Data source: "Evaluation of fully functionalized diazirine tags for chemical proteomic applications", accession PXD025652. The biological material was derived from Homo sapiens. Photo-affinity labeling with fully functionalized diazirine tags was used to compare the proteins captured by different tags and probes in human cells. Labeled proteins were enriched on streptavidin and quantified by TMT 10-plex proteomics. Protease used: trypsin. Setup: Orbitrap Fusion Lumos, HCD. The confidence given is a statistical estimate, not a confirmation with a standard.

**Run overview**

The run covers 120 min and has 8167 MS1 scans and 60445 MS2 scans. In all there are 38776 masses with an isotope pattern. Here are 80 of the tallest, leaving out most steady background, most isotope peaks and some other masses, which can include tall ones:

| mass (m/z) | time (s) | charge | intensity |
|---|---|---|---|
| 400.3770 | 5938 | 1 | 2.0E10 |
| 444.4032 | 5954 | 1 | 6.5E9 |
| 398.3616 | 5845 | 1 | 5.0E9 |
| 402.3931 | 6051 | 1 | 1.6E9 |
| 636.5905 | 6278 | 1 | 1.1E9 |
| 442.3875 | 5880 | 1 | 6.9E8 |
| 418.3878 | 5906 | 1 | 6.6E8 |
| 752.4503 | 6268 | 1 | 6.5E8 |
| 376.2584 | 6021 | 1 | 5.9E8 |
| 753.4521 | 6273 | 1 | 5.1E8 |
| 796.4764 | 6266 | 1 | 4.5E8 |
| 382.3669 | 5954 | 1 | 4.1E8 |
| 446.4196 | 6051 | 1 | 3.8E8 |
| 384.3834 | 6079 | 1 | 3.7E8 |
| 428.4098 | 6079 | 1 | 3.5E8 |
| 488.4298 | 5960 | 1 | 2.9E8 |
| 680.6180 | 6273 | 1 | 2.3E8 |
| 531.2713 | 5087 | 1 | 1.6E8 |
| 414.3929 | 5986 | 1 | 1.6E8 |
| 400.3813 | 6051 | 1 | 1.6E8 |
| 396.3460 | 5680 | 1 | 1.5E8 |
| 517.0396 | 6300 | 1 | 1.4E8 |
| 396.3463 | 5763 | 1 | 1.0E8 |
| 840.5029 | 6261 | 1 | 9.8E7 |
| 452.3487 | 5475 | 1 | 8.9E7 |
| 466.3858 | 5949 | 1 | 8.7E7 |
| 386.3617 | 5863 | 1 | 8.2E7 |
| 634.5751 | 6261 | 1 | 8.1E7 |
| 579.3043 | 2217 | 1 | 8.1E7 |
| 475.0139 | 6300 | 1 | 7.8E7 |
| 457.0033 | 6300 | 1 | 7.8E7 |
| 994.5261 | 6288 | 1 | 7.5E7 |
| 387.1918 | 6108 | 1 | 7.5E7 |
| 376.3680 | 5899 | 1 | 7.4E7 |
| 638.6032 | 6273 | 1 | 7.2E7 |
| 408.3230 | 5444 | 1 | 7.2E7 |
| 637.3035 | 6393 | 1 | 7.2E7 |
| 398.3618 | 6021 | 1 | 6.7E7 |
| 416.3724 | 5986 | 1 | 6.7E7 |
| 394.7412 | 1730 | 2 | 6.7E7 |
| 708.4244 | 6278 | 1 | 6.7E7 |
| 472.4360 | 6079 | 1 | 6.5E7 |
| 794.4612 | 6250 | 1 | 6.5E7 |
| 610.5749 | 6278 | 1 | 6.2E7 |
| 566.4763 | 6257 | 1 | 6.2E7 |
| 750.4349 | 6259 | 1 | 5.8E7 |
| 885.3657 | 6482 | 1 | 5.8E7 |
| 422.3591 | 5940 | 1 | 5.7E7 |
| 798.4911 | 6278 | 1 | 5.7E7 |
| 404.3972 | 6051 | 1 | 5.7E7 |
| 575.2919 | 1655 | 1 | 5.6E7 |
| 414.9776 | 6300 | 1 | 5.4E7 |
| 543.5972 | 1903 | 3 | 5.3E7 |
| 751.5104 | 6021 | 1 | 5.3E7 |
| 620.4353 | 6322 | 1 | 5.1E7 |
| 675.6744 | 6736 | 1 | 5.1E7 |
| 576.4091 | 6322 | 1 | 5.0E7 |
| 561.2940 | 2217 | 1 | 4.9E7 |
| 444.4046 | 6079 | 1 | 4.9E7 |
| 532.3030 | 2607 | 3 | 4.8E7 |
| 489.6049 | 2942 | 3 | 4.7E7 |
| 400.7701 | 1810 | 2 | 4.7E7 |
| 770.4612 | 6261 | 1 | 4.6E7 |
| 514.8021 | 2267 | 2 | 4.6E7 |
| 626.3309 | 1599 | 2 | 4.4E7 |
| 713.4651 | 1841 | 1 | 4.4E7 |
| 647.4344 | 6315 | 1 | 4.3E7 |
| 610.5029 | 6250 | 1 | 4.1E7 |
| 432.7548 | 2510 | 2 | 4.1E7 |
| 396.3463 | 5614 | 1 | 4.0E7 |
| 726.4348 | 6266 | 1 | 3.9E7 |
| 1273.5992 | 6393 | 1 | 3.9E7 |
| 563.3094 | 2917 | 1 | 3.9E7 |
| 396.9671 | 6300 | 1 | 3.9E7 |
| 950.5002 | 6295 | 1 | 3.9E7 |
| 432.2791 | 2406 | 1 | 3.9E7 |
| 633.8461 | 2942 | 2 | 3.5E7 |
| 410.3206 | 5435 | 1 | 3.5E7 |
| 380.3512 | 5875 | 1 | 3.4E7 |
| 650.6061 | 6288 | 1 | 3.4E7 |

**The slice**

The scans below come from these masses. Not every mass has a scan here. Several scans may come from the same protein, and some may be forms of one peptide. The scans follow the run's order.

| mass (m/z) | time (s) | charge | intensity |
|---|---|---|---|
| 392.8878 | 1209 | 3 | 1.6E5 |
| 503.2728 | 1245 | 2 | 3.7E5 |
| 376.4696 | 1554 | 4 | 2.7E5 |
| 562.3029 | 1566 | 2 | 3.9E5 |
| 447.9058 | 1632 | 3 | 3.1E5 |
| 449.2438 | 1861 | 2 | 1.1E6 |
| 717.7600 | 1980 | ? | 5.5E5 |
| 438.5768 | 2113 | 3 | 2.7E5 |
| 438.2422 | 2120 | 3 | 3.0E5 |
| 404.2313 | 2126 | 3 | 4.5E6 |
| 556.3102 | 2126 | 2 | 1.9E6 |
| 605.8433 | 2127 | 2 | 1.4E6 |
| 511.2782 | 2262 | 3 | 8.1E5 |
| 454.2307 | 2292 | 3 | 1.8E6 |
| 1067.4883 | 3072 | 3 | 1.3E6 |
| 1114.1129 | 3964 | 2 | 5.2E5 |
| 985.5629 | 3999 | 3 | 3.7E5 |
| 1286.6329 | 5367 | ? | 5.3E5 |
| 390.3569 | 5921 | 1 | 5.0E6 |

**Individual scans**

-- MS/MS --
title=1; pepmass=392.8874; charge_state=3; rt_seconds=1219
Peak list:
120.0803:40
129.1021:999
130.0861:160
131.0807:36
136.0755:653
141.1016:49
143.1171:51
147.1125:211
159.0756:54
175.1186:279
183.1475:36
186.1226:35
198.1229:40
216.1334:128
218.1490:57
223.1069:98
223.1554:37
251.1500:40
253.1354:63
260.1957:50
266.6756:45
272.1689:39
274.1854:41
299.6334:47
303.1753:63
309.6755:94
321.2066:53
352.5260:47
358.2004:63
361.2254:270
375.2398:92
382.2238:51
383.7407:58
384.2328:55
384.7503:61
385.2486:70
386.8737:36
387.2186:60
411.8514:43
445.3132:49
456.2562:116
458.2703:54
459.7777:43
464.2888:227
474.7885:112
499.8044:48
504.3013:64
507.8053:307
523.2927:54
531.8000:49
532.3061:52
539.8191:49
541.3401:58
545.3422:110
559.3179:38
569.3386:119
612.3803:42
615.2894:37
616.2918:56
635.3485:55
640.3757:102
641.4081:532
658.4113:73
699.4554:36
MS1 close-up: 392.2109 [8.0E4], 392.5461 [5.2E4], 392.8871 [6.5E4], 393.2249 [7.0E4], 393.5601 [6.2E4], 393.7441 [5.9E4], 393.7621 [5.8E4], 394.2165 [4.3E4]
Leading candidate: NNGKKLM[Oxidation]TVR (very likely)
From: Small ribosomal subunit protein uS7 (RPS5, P46782)
Ion assignments: 175.12 is y1; 474.79 is y8²⁺; 375.24 is y3; 358.20 is y3-NH3; 387.22 is p-NH3³⁺; 635.35 is y5; 523.29 is y9-NH3²⁺; 458.27 is y4-CH4SO; 532.31 is y9²⁺ iso1; 382.22 is y6²⁺; 531.80 is y9²⁺; 499.80 is y9-CH4SO²⁺; 274.19 is y2

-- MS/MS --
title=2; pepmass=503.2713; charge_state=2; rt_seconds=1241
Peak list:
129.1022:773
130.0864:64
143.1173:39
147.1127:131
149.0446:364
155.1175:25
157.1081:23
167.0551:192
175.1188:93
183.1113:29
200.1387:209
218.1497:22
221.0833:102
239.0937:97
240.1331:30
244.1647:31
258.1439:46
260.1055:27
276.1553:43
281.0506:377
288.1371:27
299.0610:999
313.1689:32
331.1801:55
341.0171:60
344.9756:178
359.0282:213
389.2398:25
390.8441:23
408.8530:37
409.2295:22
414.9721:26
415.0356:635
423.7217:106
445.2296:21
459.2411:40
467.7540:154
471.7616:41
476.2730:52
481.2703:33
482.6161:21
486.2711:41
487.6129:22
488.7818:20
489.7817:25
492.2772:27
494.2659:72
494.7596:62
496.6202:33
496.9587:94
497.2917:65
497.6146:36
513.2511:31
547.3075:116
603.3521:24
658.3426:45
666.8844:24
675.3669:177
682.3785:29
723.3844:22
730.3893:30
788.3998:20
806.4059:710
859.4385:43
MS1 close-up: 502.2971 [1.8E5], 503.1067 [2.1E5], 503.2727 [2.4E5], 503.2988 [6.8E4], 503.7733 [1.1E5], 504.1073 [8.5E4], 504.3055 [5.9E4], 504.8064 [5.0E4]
Leading candidate: AKMQASIEK (near certain)
From: Nucleophosmin (NPM1, P06748)
Ion assignments: 129.10 is y1-H2O; 806.41 is y7; 200.14 is b2; 675.37 is y6; 467.75 is y8²⁺; 147.11 is y1; 547.31 is y5; 494.27 is p-H2O²⁺; 130.09 is y1-NH3; 494.76 is p-NH3²⁺; 331.18 is b3; 476.27 is y4; 258.14 is y2-H2O; 658.34 is y6-NH3; 859.44 is b8; 276.16 is y2; 459.24 is b4; 313.17 is b3-H2O; 513.25 is b5-NH3; 730.39 is b7; 183.11 is b2-NH3; 389.24 is y3; 788.40 is y7-H2O

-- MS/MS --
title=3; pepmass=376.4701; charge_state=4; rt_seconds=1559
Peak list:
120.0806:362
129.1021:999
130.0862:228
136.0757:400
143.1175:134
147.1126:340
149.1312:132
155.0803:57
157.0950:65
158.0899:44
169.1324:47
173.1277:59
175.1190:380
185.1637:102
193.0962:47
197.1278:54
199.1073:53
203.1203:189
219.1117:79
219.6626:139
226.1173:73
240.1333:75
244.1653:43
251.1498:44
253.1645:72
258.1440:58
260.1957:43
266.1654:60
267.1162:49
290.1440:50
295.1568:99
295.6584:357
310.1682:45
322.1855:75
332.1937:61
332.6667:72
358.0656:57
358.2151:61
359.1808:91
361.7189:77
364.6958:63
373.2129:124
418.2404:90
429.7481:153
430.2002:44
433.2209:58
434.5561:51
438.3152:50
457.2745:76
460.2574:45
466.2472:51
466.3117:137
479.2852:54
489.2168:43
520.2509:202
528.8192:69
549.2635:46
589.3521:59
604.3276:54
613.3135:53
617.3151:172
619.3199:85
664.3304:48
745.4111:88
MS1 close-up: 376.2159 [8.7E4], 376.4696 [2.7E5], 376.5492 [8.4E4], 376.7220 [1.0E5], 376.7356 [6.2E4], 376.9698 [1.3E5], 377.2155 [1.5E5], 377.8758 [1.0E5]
Leading candidate: KNGFVVLKGRPC[Carbamidomethyl]K (near certain)
From: Eukaryotic translation initiation factor 5A-1 (EIF5A, P63241) (or a close relative)
Ion assignments: 129.10 is y1-H2O; 120.08 is Imm-F; 147.11 is y1; 130.09 is y1-NH3; 617.32 is y5; 429.75 is y7²⁺; 373.21 is y6²⁺; 745.41 is y6; 226.12 is b2-NH3; 528.82 is y9²⁺; 364.70 is y6-NH3²⁺; 479.29 is y8²⁺

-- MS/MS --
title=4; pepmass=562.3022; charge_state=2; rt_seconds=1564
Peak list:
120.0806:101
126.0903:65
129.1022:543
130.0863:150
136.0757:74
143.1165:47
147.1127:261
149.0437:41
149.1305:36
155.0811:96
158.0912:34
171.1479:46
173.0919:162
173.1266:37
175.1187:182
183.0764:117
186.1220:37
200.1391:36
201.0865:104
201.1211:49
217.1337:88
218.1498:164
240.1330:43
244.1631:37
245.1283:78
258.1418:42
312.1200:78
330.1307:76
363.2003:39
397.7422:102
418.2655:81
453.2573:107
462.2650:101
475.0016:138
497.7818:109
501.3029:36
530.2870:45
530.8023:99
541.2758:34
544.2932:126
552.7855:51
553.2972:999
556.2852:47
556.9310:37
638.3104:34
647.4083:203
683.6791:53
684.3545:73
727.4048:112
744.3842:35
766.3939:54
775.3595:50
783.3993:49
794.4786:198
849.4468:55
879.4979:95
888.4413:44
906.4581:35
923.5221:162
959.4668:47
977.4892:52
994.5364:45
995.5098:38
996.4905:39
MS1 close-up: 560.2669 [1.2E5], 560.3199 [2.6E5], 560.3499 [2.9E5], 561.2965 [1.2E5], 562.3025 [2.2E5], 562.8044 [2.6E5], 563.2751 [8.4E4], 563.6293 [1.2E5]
Leading candidate: EAEFTKSIAK (near certain)
From: Signal peptidase complex subunit 2 (SPCS2, Q15005)
Ion assignments: 553.30 is p-H2O²⁺; 129.10 is y1-H2O; 147.11 is y1; 647.41 is y6; 794.48 is y7; 218.15 is y2; 173.09 is a2; 923.52 is y8; 130.09 is y1-NH3; 183.08 is b2-H2O; 497.78 is y9²⁺; 453.26 is y8-H2O²⁺; 201.09 is b2; 397.74 is y7²⁺; 120.08 is Imm-F; 462.27 is y8²⁺; 418.27 is y4; 312.12 is b3-H2O; 330.13 is b3; 977.49 is b9; 775.36 is b7-H2O; 201.12 is y2-NH3; 888.44 is b8-H2O; 200.14 is y2-H2O; 906.46 is b8

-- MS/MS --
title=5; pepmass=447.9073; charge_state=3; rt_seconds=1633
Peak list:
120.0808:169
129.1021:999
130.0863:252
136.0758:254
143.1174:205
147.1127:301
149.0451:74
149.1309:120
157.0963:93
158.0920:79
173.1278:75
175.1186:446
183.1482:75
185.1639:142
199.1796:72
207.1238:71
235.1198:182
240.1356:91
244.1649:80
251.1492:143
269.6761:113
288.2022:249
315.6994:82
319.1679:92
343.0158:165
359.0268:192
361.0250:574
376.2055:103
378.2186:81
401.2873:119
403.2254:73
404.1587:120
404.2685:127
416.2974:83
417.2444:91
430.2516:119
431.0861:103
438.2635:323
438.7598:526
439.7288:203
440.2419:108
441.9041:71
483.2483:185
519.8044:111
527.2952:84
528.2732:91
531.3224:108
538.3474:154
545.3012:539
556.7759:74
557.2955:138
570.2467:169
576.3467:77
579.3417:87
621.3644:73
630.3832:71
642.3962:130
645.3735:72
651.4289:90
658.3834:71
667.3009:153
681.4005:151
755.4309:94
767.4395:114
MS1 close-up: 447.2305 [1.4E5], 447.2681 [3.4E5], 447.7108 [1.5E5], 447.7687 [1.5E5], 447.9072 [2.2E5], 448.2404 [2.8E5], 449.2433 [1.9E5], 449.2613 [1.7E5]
Leading candidate: QQKSDPIQEIR (near certain)
From: Endoplasmic reticulum resident protein 44 (ERP44, Q9BS26)
Ion assignments: 545.30 is y4; 175.12 is y1; 288.20 is y2; 570.25 is b5-NH3; 667.30 is b6-NH3; 755.43 is y6; 528.27 is y4-NH3; 417.24 is y3; 527.30 is y4-H2O; 378.22 is y6²⁺; 158.09 is y1-NH3; 658.38 is y5; 441.90 is p-H2O³⁺

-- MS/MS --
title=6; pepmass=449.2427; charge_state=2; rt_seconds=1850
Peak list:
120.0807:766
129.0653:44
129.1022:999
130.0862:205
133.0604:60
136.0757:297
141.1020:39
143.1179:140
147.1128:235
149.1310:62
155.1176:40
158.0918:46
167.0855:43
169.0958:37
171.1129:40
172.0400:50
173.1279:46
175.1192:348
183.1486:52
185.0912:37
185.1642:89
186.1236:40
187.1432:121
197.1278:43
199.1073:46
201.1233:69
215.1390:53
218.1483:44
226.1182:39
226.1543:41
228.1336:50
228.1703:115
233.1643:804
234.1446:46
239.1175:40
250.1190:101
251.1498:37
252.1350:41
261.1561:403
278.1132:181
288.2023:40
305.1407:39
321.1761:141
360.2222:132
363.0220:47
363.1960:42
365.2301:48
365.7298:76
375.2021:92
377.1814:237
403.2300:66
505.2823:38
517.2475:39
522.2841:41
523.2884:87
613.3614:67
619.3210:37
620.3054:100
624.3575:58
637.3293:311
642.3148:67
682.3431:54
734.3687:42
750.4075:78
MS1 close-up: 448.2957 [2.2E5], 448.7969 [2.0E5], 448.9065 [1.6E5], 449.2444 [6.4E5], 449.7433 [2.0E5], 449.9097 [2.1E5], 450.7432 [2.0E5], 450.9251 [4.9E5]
Leading candidate: FINYVKN (near certain)
From: Nucleophosmin (NPM1, P06748)
Ion assignments: 233.16 is a2; 120.08 is Imm-F; 261.16 is b2; 637.33 is b5; 136.08 is Imm-Y; 377.18 is int. NYV; 360.22 is y3; 620.31 is b5-NH3; 375.20 is b3; 523.29 is y4; 750.41 is y6; 133.06 is y1; 619.32 is b5-H2O

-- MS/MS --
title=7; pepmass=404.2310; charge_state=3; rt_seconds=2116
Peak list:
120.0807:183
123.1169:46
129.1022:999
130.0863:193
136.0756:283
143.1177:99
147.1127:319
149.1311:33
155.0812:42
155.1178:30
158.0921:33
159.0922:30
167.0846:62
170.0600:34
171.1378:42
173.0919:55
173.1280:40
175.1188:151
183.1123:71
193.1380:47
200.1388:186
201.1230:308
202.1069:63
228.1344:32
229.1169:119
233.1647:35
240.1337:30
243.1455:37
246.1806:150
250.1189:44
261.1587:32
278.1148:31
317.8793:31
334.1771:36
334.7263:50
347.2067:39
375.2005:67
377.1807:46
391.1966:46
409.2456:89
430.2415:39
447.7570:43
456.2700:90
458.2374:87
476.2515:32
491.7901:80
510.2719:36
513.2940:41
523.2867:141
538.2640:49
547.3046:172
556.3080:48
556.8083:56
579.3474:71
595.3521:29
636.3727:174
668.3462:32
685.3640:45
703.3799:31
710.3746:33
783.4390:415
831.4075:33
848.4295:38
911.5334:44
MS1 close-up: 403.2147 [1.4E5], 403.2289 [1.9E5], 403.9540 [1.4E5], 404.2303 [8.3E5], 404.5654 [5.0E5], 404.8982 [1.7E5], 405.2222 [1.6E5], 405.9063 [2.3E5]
Leading candidate: VEAKFINYVK (near certain)
From: Nucleophosmin (NPM1, P06748)
Ion assignments: 129.10 is y1-H2O; 783.44 is y6; 147.11 is y1; 201.12 is a2; 136.08 is Imm-Y; 130.09 is y1-NH3; 200.14 is int. AK; 120.08 is Imm-F; 636.37 is y5; 547.30 is y9-H2O²⁺; 246.18 is y2; 523.29 is y4; 229.12 is b2; 456.27 is y7²⁺; 409.25 is y3; 491.79 is y8²⁺; 375.20 is int. FIN; 556.81 is y9²⁺ iso1; 538.26 is int. FINY; 556.31 is y9²⁺; 377.18 is int. NYV; 391.20 is int. INY; 250.12 is int. NY-CO; 911.53 is y7; 447.76 is y7-NH3²⁺; 347.21 is int. AKF; 233.16 is int. FI-CO; 476.25 is int. EAKF; 261.16 is int. FI; 228.13 is int. IN; 278.11 is int. NY

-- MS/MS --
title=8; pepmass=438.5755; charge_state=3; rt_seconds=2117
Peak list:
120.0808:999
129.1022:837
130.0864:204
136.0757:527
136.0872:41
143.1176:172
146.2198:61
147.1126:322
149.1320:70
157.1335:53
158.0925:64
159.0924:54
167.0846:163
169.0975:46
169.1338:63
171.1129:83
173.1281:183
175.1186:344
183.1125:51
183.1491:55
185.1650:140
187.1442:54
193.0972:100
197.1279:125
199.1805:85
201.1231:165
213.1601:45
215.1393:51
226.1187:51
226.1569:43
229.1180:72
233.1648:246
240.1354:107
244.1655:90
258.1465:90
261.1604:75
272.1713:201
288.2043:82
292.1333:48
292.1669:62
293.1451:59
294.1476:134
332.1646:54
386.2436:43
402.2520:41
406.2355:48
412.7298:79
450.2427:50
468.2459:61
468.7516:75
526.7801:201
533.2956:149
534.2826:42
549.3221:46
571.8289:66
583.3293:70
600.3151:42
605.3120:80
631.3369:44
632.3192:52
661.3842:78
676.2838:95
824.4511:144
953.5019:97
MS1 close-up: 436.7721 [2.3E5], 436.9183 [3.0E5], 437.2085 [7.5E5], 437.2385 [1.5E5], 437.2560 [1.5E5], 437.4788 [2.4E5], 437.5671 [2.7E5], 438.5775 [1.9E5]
Leading candidate: FLVEYKSAVEK with an M+1 precursor (near certain)
From: Histone acetyltransferase type B catalytic subunit (HAT1, O14929)
Ion assignments: 120.08 is Imm-F; 129.10 is y1-H2O; 136.08 is Imm-Y; 147.11 is y1; 233.16 is a2; 130.09 is y1-NH3; 526.78 is y9²⁺; 143.12 is int. AV-CO; 201.12 is int. VE-CO; 533.30 is y5; 824.45 is y7; 185.17 is int. LV-CO; 953.50 is y8; 258.15 is y2-H2O; 171.11 is int. AV; 412.73 is y7²⁺; 661.38 is y6; 468.75 is y8-H2O²⁺ iso1; 261.16 is b2; 229.12 is int. VE; 583.33 is y10²⁺; 292.17 is int. YK; 468.25 is y8-H2O²⁺; 213.16 is int. LV

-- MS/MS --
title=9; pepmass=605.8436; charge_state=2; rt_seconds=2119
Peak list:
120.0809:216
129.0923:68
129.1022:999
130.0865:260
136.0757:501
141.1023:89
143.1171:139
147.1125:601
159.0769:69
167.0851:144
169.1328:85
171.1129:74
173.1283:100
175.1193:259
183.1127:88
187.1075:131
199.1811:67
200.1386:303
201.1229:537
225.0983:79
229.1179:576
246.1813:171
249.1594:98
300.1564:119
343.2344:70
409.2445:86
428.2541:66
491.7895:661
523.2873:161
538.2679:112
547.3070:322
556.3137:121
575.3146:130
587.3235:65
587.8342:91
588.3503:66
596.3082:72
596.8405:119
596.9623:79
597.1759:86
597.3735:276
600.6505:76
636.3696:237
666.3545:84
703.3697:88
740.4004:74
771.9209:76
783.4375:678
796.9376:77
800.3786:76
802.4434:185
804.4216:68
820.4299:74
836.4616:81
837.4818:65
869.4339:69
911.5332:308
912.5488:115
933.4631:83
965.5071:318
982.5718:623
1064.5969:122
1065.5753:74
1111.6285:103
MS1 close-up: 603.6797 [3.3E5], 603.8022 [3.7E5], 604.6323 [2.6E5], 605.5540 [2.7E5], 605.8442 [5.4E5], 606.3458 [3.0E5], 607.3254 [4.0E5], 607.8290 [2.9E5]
The same neutral mass as scan 7, at another charge and at about the same time. The peaks in common include that scan's y2, y3, y4, y5, y6, y7, y8²⁺ and y9²⁺.
Leading candidate: VEAKFINYVK (near certain)
From: Nucleophosmin (NPM1, P06748)
Ion assignments: 129.10 is y1-H2O; 783.44 is y6; 491.79 is y8²⁺; 982.57 is y8; 147.11 is y1; 229.12 is b2; 201.12 is a2; 136.08 is Imm-Y; 547.31 is y9-H2O²⁺; 965.51 is b8; 911.53 is y7; 200.14 is int. AK; 130.09 is y1-NH3; 636.37 is y5; 120.08 is Imm-F; 802.44 is b7; 246.18 is y2; 523.29 is y4; 575.31 is b5; 556.31 is y9²⁺; 300.16 is b3; 596.84 is p-H2O²⁺; 538.27 is int. FINY; 1111.63 is y9; 409.24 is y3; 428.25 is b4

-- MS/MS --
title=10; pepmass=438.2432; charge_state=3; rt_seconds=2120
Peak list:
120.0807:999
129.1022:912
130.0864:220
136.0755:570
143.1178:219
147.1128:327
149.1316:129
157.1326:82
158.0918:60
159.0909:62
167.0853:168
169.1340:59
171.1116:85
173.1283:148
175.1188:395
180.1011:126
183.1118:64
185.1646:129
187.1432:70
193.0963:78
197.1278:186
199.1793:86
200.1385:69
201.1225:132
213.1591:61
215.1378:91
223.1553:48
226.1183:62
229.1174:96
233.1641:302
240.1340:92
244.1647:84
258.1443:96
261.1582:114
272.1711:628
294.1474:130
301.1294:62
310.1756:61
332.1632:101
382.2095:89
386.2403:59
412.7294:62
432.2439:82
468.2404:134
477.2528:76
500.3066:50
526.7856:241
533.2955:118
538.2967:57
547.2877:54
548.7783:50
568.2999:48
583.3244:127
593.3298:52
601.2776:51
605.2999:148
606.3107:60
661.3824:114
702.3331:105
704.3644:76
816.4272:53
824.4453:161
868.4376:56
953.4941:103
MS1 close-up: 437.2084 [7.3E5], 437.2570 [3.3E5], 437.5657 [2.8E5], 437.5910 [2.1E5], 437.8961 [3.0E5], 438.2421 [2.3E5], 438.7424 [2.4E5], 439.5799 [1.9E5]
Leading candidate: FLVEYKSAVEK (near certain)
From: Histone acetyltransferase type B catalytic subunit (HAT1, O14929)
Ion assignments: 120.08 is Imm-F; 129.10 is y1-H2O; 136.08 is Imm-Y; 147.11 is y1; 233.16 is a2; 526.79 is y9²⁺; 130.09 is y1-NH3; 143.12 is int. AV-CO; 824.45 is y7; 468.24 is y8-H2O²⁺; 201.12 is int. VE-CO; 185.16 is int. LV-CO; 583.32 is y10²⁺; 533.30 is y5; 661.38 is y6; 261.16 is b2; 953.49 is y8; 258.14 is y2-H2O; 229.12 is int. VE; 382.21 is b6-NH3²⁺; 171.11 is int. AV; 432.24 is p-H2O³⁺; 477.25 is y8²⁺; 412.73 is y7²⁺; 213.16 is int. LV; 386.24 is int. KSAV

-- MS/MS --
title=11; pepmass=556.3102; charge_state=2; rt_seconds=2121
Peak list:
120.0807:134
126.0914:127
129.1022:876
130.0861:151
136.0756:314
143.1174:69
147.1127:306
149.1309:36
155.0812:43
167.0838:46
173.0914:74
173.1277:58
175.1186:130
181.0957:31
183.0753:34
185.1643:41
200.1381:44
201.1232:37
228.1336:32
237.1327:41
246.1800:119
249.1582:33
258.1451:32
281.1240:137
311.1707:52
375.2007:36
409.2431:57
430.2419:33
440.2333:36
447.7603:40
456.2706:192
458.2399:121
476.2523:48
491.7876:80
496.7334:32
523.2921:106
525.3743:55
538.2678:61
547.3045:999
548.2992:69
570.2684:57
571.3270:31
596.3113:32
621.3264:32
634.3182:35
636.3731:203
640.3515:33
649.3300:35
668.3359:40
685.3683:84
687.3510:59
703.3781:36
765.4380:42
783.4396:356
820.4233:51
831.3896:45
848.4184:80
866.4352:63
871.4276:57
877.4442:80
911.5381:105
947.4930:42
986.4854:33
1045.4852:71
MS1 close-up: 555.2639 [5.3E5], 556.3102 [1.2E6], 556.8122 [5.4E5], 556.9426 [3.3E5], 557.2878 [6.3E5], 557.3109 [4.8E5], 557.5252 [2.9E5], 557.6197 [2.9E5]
Relative to scan 7, the neutral mass is about 99.07 Da lighter. The two peak together, so the shorter may have broken off the longer in the ion source. Recurring here: that scan's y2, y3, y4, y5, y6, y7, y7²⁺ and y8²⁺.
Leading candidate: EAKFINYVK (near certain)
From: Nucleophosmin (NPM1, P06748)
Ion assignments: 547.30 is p-H2O²⁺; 129.10 is y1-H2O; 783.44 is y6; 136.08 is Imm-Y; 147.11 is y1; 636.37 is y5; 456.27 is y7²⁺; 130.09 is y1-NH3; 120.08 is Imm-F; 458.24 is b4-H2O; 246.18 is y2; 523.29 is y4; 911.54 is y7; 685.37 is b6-H2O; 848.42 is b7-H2O; 491.79 is y8²⁺; 173.09 is a2; 866.44 is b7; 538.27 is int. FINY; 409.24 is y3; 311.17 is b3-H2O; 476.25 is b4; 200.14 is int. AK; 947.49 is b8-H2O; 447.76 is y7-NH3²⁺; 703.38 is b6; 375.20 is int. FIN; 183.08 is b2-H2O; 228.13 is int. IN; 571.33 is b5-H2O

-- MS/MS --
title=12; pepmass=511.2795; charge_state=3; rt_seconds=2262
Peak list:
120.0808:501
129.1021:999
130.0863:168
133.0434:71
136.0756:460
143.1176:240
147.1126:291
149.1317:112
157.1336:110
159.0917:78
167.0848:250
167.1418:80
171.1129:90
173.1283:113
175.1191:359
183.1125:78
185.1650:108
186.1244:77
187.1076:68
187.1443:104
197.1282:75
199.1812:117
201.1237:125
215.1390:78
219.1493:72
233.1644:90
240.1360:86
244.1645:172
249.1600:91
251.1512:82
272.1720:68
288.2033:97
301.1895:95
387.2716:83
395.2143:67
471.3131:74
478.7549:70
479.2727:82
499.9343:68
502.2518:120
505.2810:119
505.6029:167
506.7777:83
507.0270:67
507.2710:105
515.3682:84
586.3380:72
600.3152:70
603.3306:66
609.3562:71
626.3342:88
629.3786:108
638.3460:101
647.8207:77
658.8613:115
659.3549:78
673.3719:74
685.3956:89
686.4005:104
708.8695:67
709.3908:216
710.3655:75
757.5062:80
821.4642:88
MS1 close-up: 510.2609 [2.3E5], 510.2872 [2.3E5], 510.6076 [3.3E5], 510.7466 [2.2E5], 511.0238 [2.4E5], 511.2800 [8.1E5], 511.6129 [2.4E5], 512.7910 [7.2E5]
Leading candidate: C[Carbamidomethyl]NTNTAIELKLVR (very likely)
From: Histone acetyltransferase type B catalytic subunit (HAT1, O14929)
Ion assignments: 175.12 is y1; 505.60 is p-NH3³⁺; 505.28 is p-H2O³⁺; 629.38 is y11²⁺; 686.40 is y12²⁺; 515.37 is y4; 387.27 is y3; 757.51 is y6; 471.31 is y8²⁺; 133.04 is a1

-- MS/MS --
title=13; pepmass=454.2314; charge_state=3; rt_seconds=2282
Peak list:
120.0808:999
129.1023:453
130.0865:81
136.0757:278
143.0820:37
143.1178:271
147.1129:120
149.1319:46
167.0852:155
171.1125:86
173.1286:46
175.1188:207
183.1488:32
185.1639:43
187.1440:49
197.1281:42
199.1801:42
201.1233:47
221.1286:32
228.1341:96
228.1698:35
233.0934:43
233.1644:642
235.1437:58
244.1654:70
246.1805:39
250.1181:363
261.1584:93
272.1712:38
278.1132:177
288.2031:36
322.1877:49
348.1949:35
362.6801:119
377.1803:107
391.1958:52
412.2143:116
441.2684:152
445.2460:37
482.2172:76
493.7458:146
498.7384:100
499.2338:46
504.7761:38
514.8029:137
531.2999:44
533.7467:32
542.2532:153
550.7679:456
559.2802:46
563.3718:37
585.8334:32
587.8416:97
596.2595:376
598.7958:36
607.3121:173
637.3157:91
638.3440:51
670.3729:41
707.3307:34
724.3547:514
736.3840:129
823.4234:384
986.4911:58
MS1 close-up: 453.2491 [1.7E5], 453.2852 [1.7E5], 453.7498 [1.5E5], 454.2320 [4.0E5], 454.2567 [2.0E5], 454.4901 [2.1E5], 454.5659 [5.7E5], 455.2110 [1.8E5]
Against scan 6, the neutral mass is about 463.20 Da heavier. Shared peaks include scan 6's b2. Shifted by that mass: scan 6's y1 to 596.26 (y4 here), y3 to 823.42 (y6 here), y4 to 986.49 (y7 here).
Leading candidate: FINYVKNC[Carbamidomethyl]FR (near certain)
From: Nucleophosmin (NPM1, P06748)
Ion assignments: 120.08 is Imm-F; 233.16 is a2; 724.35 is y5; 550.77 is y8²⁺; 823.42 is y6; 596.26 is y4; 250.12 is int. NY-CO; 136.08 is Imm-Y; 175.12 is y1; 278.11 is int. NY; 607.31 is y9²⁺; 542.25 is y8-NH3²⁺; 493.75 is y7²⁺; 362.68 is y5²⁺; 412.21 is y6²⁺; 377.18 is int. NYV; 228.13 is int. IN; 261.16 is b2; 482.22 is y3; 986.49 is y7; 391.20 is int. INY; 322.19 is y2; 598.80 is y9-NH3²⁺; 228.17 is int. VK; 707.33 is y5-NH3

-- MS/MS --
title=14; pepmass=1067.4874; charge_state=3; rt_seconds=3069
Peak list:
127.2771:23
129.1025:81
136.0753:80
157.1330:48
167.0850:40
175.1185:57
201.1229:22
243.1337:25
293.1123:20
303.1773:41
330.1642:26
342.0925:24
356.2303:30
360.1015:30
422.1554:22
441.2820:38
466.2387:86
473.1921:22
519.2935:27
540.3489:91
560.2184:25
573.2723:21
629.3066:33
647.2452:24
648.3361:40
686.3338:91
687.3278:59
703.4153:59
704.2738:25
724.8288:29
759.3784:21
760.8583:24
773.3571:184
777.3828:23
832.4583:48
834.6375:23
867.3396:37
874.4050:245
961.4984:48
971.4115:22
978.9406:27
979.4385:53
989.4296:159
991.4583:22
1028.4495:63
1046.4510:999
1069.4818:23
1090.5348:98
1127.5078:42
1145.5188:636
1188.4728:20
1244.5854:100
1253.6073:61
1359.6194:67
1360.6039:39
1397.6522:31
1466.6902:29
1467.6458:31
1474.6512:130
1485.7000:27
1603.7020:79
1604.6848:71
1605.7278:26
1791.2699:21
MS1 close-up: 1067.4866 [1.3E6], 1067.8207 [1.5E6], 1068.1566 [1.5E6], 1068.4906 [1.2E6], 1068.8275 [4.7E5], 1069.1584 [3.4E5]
Leading candidate: AIKQVYEEEYGSSLEDDVVGDTSGYYQR (near certain)
From: Annexin A5 (ANXA5, P08758)
Ion assignments: 1046.45 is y9; 1145.52 is y10; 874.41 is y7; 773.36 is y6; 989.43 is y8; 1474.65 is y13; 1244.59 is y11; 1090.53 is b9; 540.35 is b5; 686.33 is y5; 466.24 is y3; 136.08 is Imm-Y; 1603.70 is y14; 1359.62 is y12; 1028.45 is y9-H2O; 1253.61 is b10; 703.42 is b6; 175.12 is y1; 979.44 is b17²⁺ iso1; 832.46 is b7; 157.13 is a2; 961.50 is b8; 1127.51 is y10-H2O; 303.18 is y2; 441.28 is b4; 629.31 is y4; 1397.65 is b12; 1467.65 is b13-NH3; 360.10 is int. EDD; 356.23 is int. KQV; 1466.69 is b13-H2O; 519.29 is int. KQVY; 978.94 is b17²⁺; 330.16 is int. SLE; 243.13 is int. LE; 342.09 is int. EDD-H2O; 1069.48 is b19-NH3²⁺; 971.41 is y8-H2O; 201.12 is int. SL; 422.16 is int. YEE; 573.27 is y10²⁺; 293.11 is int. YE

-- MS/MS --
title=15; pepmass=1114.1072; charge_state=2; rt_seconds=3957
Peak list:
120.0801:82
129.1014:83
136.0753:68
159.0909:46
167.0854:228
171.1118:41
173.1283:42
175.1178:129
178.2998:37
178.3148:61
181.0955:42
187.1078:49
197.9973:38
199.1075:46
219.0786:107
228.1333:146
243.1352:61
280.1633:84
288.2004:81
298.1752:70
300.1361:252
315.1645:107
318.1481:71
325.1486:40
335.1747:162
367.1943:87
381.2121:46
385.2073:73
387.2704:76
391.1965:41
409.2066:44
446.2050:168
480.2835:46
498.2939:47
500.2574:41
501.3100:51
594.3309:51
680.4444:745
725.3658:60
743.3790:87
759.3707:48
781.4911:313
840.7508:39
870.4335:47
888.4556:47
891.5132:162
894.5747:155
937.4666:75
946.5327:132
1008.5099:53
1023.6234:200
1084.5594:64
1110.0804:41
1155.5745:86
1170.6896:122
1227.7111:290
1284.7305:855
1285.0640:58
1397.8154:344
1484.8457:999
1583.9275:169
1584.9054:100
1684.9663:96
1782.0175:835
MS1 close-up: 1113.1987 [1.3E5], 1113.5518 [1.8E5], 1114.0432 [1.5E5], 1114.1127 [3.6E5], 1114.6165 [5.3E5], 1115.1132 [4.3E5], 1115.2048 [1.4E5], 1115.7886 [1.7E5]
Leading candidate: MSVQPTVSLGGFEITPPVVLR (near certain)
From: Nucleophosmin (NPM1, P06748)
Ion assignments: 1484.85 is y14; 1284.73 is y12; 1782.02 is y17; 680.44 is y6; 1397.82 is y13; 781.49 is y7; 1227.71 is y11; 300.14 is b3-H2O; 1023.62 is y9; 1583.93 is y15; 446.21 is b4; 891.51 is y17²⁺; 894.57 is y8; 228.13 is int. VQ; 946.53 is y18-H2O²⁺; 175.12 is y1; 1170.69 is y10; 219.08 is b2; 315.16 is int. SVQ; 1684.97 is y16; 743.38 is b7; 280.16 is int. PTV-H2O; 120.08 is Imm-F; 288.20 is y2; 387.27 is y3; 385.21 is int. PTVS; 318.15 is b3; 298.18 is int. PTV; 243.14 is int. EI; 725.37 is b7-H2O; 187.11 is int. SV; 498.29 is int. PTVSL; 199.11 is int. PT; 181.10 is int. PT-H2O; 171.11 is int. LG

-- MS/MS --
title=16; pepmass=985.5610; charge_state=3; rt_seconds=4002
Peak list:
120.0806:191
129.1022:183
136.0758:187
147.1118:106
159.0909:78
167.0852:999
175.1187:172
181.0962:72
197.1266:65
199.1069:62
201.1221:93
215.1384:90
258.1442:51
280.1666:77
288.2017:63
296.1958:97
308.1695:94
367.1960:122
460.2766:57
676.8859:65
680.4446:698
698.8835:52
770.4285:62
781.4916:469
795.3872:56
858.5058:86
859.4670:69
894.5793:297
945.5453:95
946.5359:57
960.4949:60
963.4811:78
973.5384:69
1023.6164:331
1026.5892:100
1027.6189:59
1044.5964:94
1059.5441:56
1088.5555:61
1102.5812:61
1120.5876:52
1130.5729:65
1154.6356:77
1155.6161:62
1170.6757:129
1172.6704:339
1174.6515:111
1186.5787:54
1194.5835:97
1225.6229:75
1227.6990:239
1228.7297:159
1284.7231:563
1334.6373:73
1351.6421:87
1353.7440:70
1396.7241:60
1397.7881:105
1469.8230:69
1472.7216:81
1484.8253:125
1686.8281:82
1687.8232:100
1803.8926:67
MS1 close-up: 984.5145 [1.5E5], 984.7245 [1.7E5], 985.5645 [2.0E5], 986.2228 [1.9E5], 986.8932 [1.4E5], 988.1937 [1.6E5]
Leading candidate: VTLATLKMSVQPTVSLGGFEITPPVVLR with an M+1 precursor (near certain)
From: Nucleophosmin (NPM1, P06748)
Ion assignments: 680.44 is y6; 1284.72 is y12; 781.49 is y7; 1172.67 is b11; 1023.62 is y9; 894.58 is y8; 1227.70 is y11; 120.08 is Imm-F; 175.12 is y1; 1170.68 is y10; 1484.83 is y14; 1397.79 is y13; 1026.59 is b10-H2O; 296.20 is b3-H2O; 945.55 is b9; 1044.60 is b10; 201.12 is b2; 215.14 is int. TL; 858.51 is b8; 1154.64 is b11-H2O; 181.10 is int. PT-H2O; 1353.74 is b13-NH3; 1469.82 is b14; 676.89 is b13-H2O²⁺; 197.13 is int. PV; 288.20 is y2; 199.11 is int. PT; 770.43 is b15-NH3²⁺; 1155.62 is b11-NH3; 946.54 is y18-H2O²⁺; 258.14 is int. SLG

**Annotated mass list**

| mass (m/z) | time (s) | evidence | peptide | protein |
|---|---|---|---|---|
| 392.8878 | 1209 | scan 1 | NNGKKLM[Oxidation]TVR | RPS5 |
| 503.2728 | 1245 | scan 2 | AKMQASIEK | NPM1 |
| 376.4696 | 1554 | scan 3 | KNGFVVLKGRPC[Carbamidomethyl]K | EIF5A (or a close relative) |
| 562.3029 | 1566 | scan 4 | EAEFTKSIAK | SPCS2 |
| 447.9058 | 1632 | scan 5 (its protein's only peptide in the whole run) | QQKSDPIQEIR | ERP44 (rests on one peptide) |
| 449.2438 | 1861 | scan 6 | FINYVKN | NPM1 |
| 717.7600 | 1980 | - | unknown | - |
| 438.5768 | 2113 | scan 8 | FLVEYKSAVEK with an M+1 precursor | HAT1 |
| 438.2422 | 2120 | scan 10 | FLVEYKSAVEK | HAT1 |
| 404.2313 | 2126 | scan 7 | VEAKFINYVK | NPM1 |
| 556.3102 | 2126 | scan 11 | EAKFINYVK | NPM1 |
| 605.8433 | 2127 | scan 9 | VEAKFINYVK | NPM1 |
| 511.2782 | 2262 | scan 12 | C[Carbamidomethyl]NTNTAIELKLVR | HAT1 |
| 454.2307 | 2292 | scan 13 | FINYVKNC[Carbamidomethyl]FR | NPM1 |
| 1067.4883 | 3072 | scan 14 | AIKQVYEEEYGSSLEDDVVGDTSGYYQR | ANXA5 |
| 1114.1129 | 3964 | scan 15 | MSVQPTVSLGGFEITPPVVLR | NPM1 |
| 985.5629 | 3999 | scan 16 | VTLATLKMSVQPTVSLGGFEITPPVVLR with an M+1 precursor | NPM1 |
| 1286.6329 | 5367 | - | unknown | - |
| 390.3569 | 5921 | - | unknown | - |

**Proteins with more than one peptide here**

- Scans 2, 6, 7, 9, 11, 13, 15 and 16: 7 peptides of Nucleophosmin (NPM1, P06748). These scans cover residues 74-101, 249-257 and 264-277 of its 294 residues.
- Scans 8, 10 and 12: 2 peptides of Histone acetyltransferase type B catalytic subunit (HAT1, O14929). These scans cover residues 10-20 and 27-39 of its 419 residues.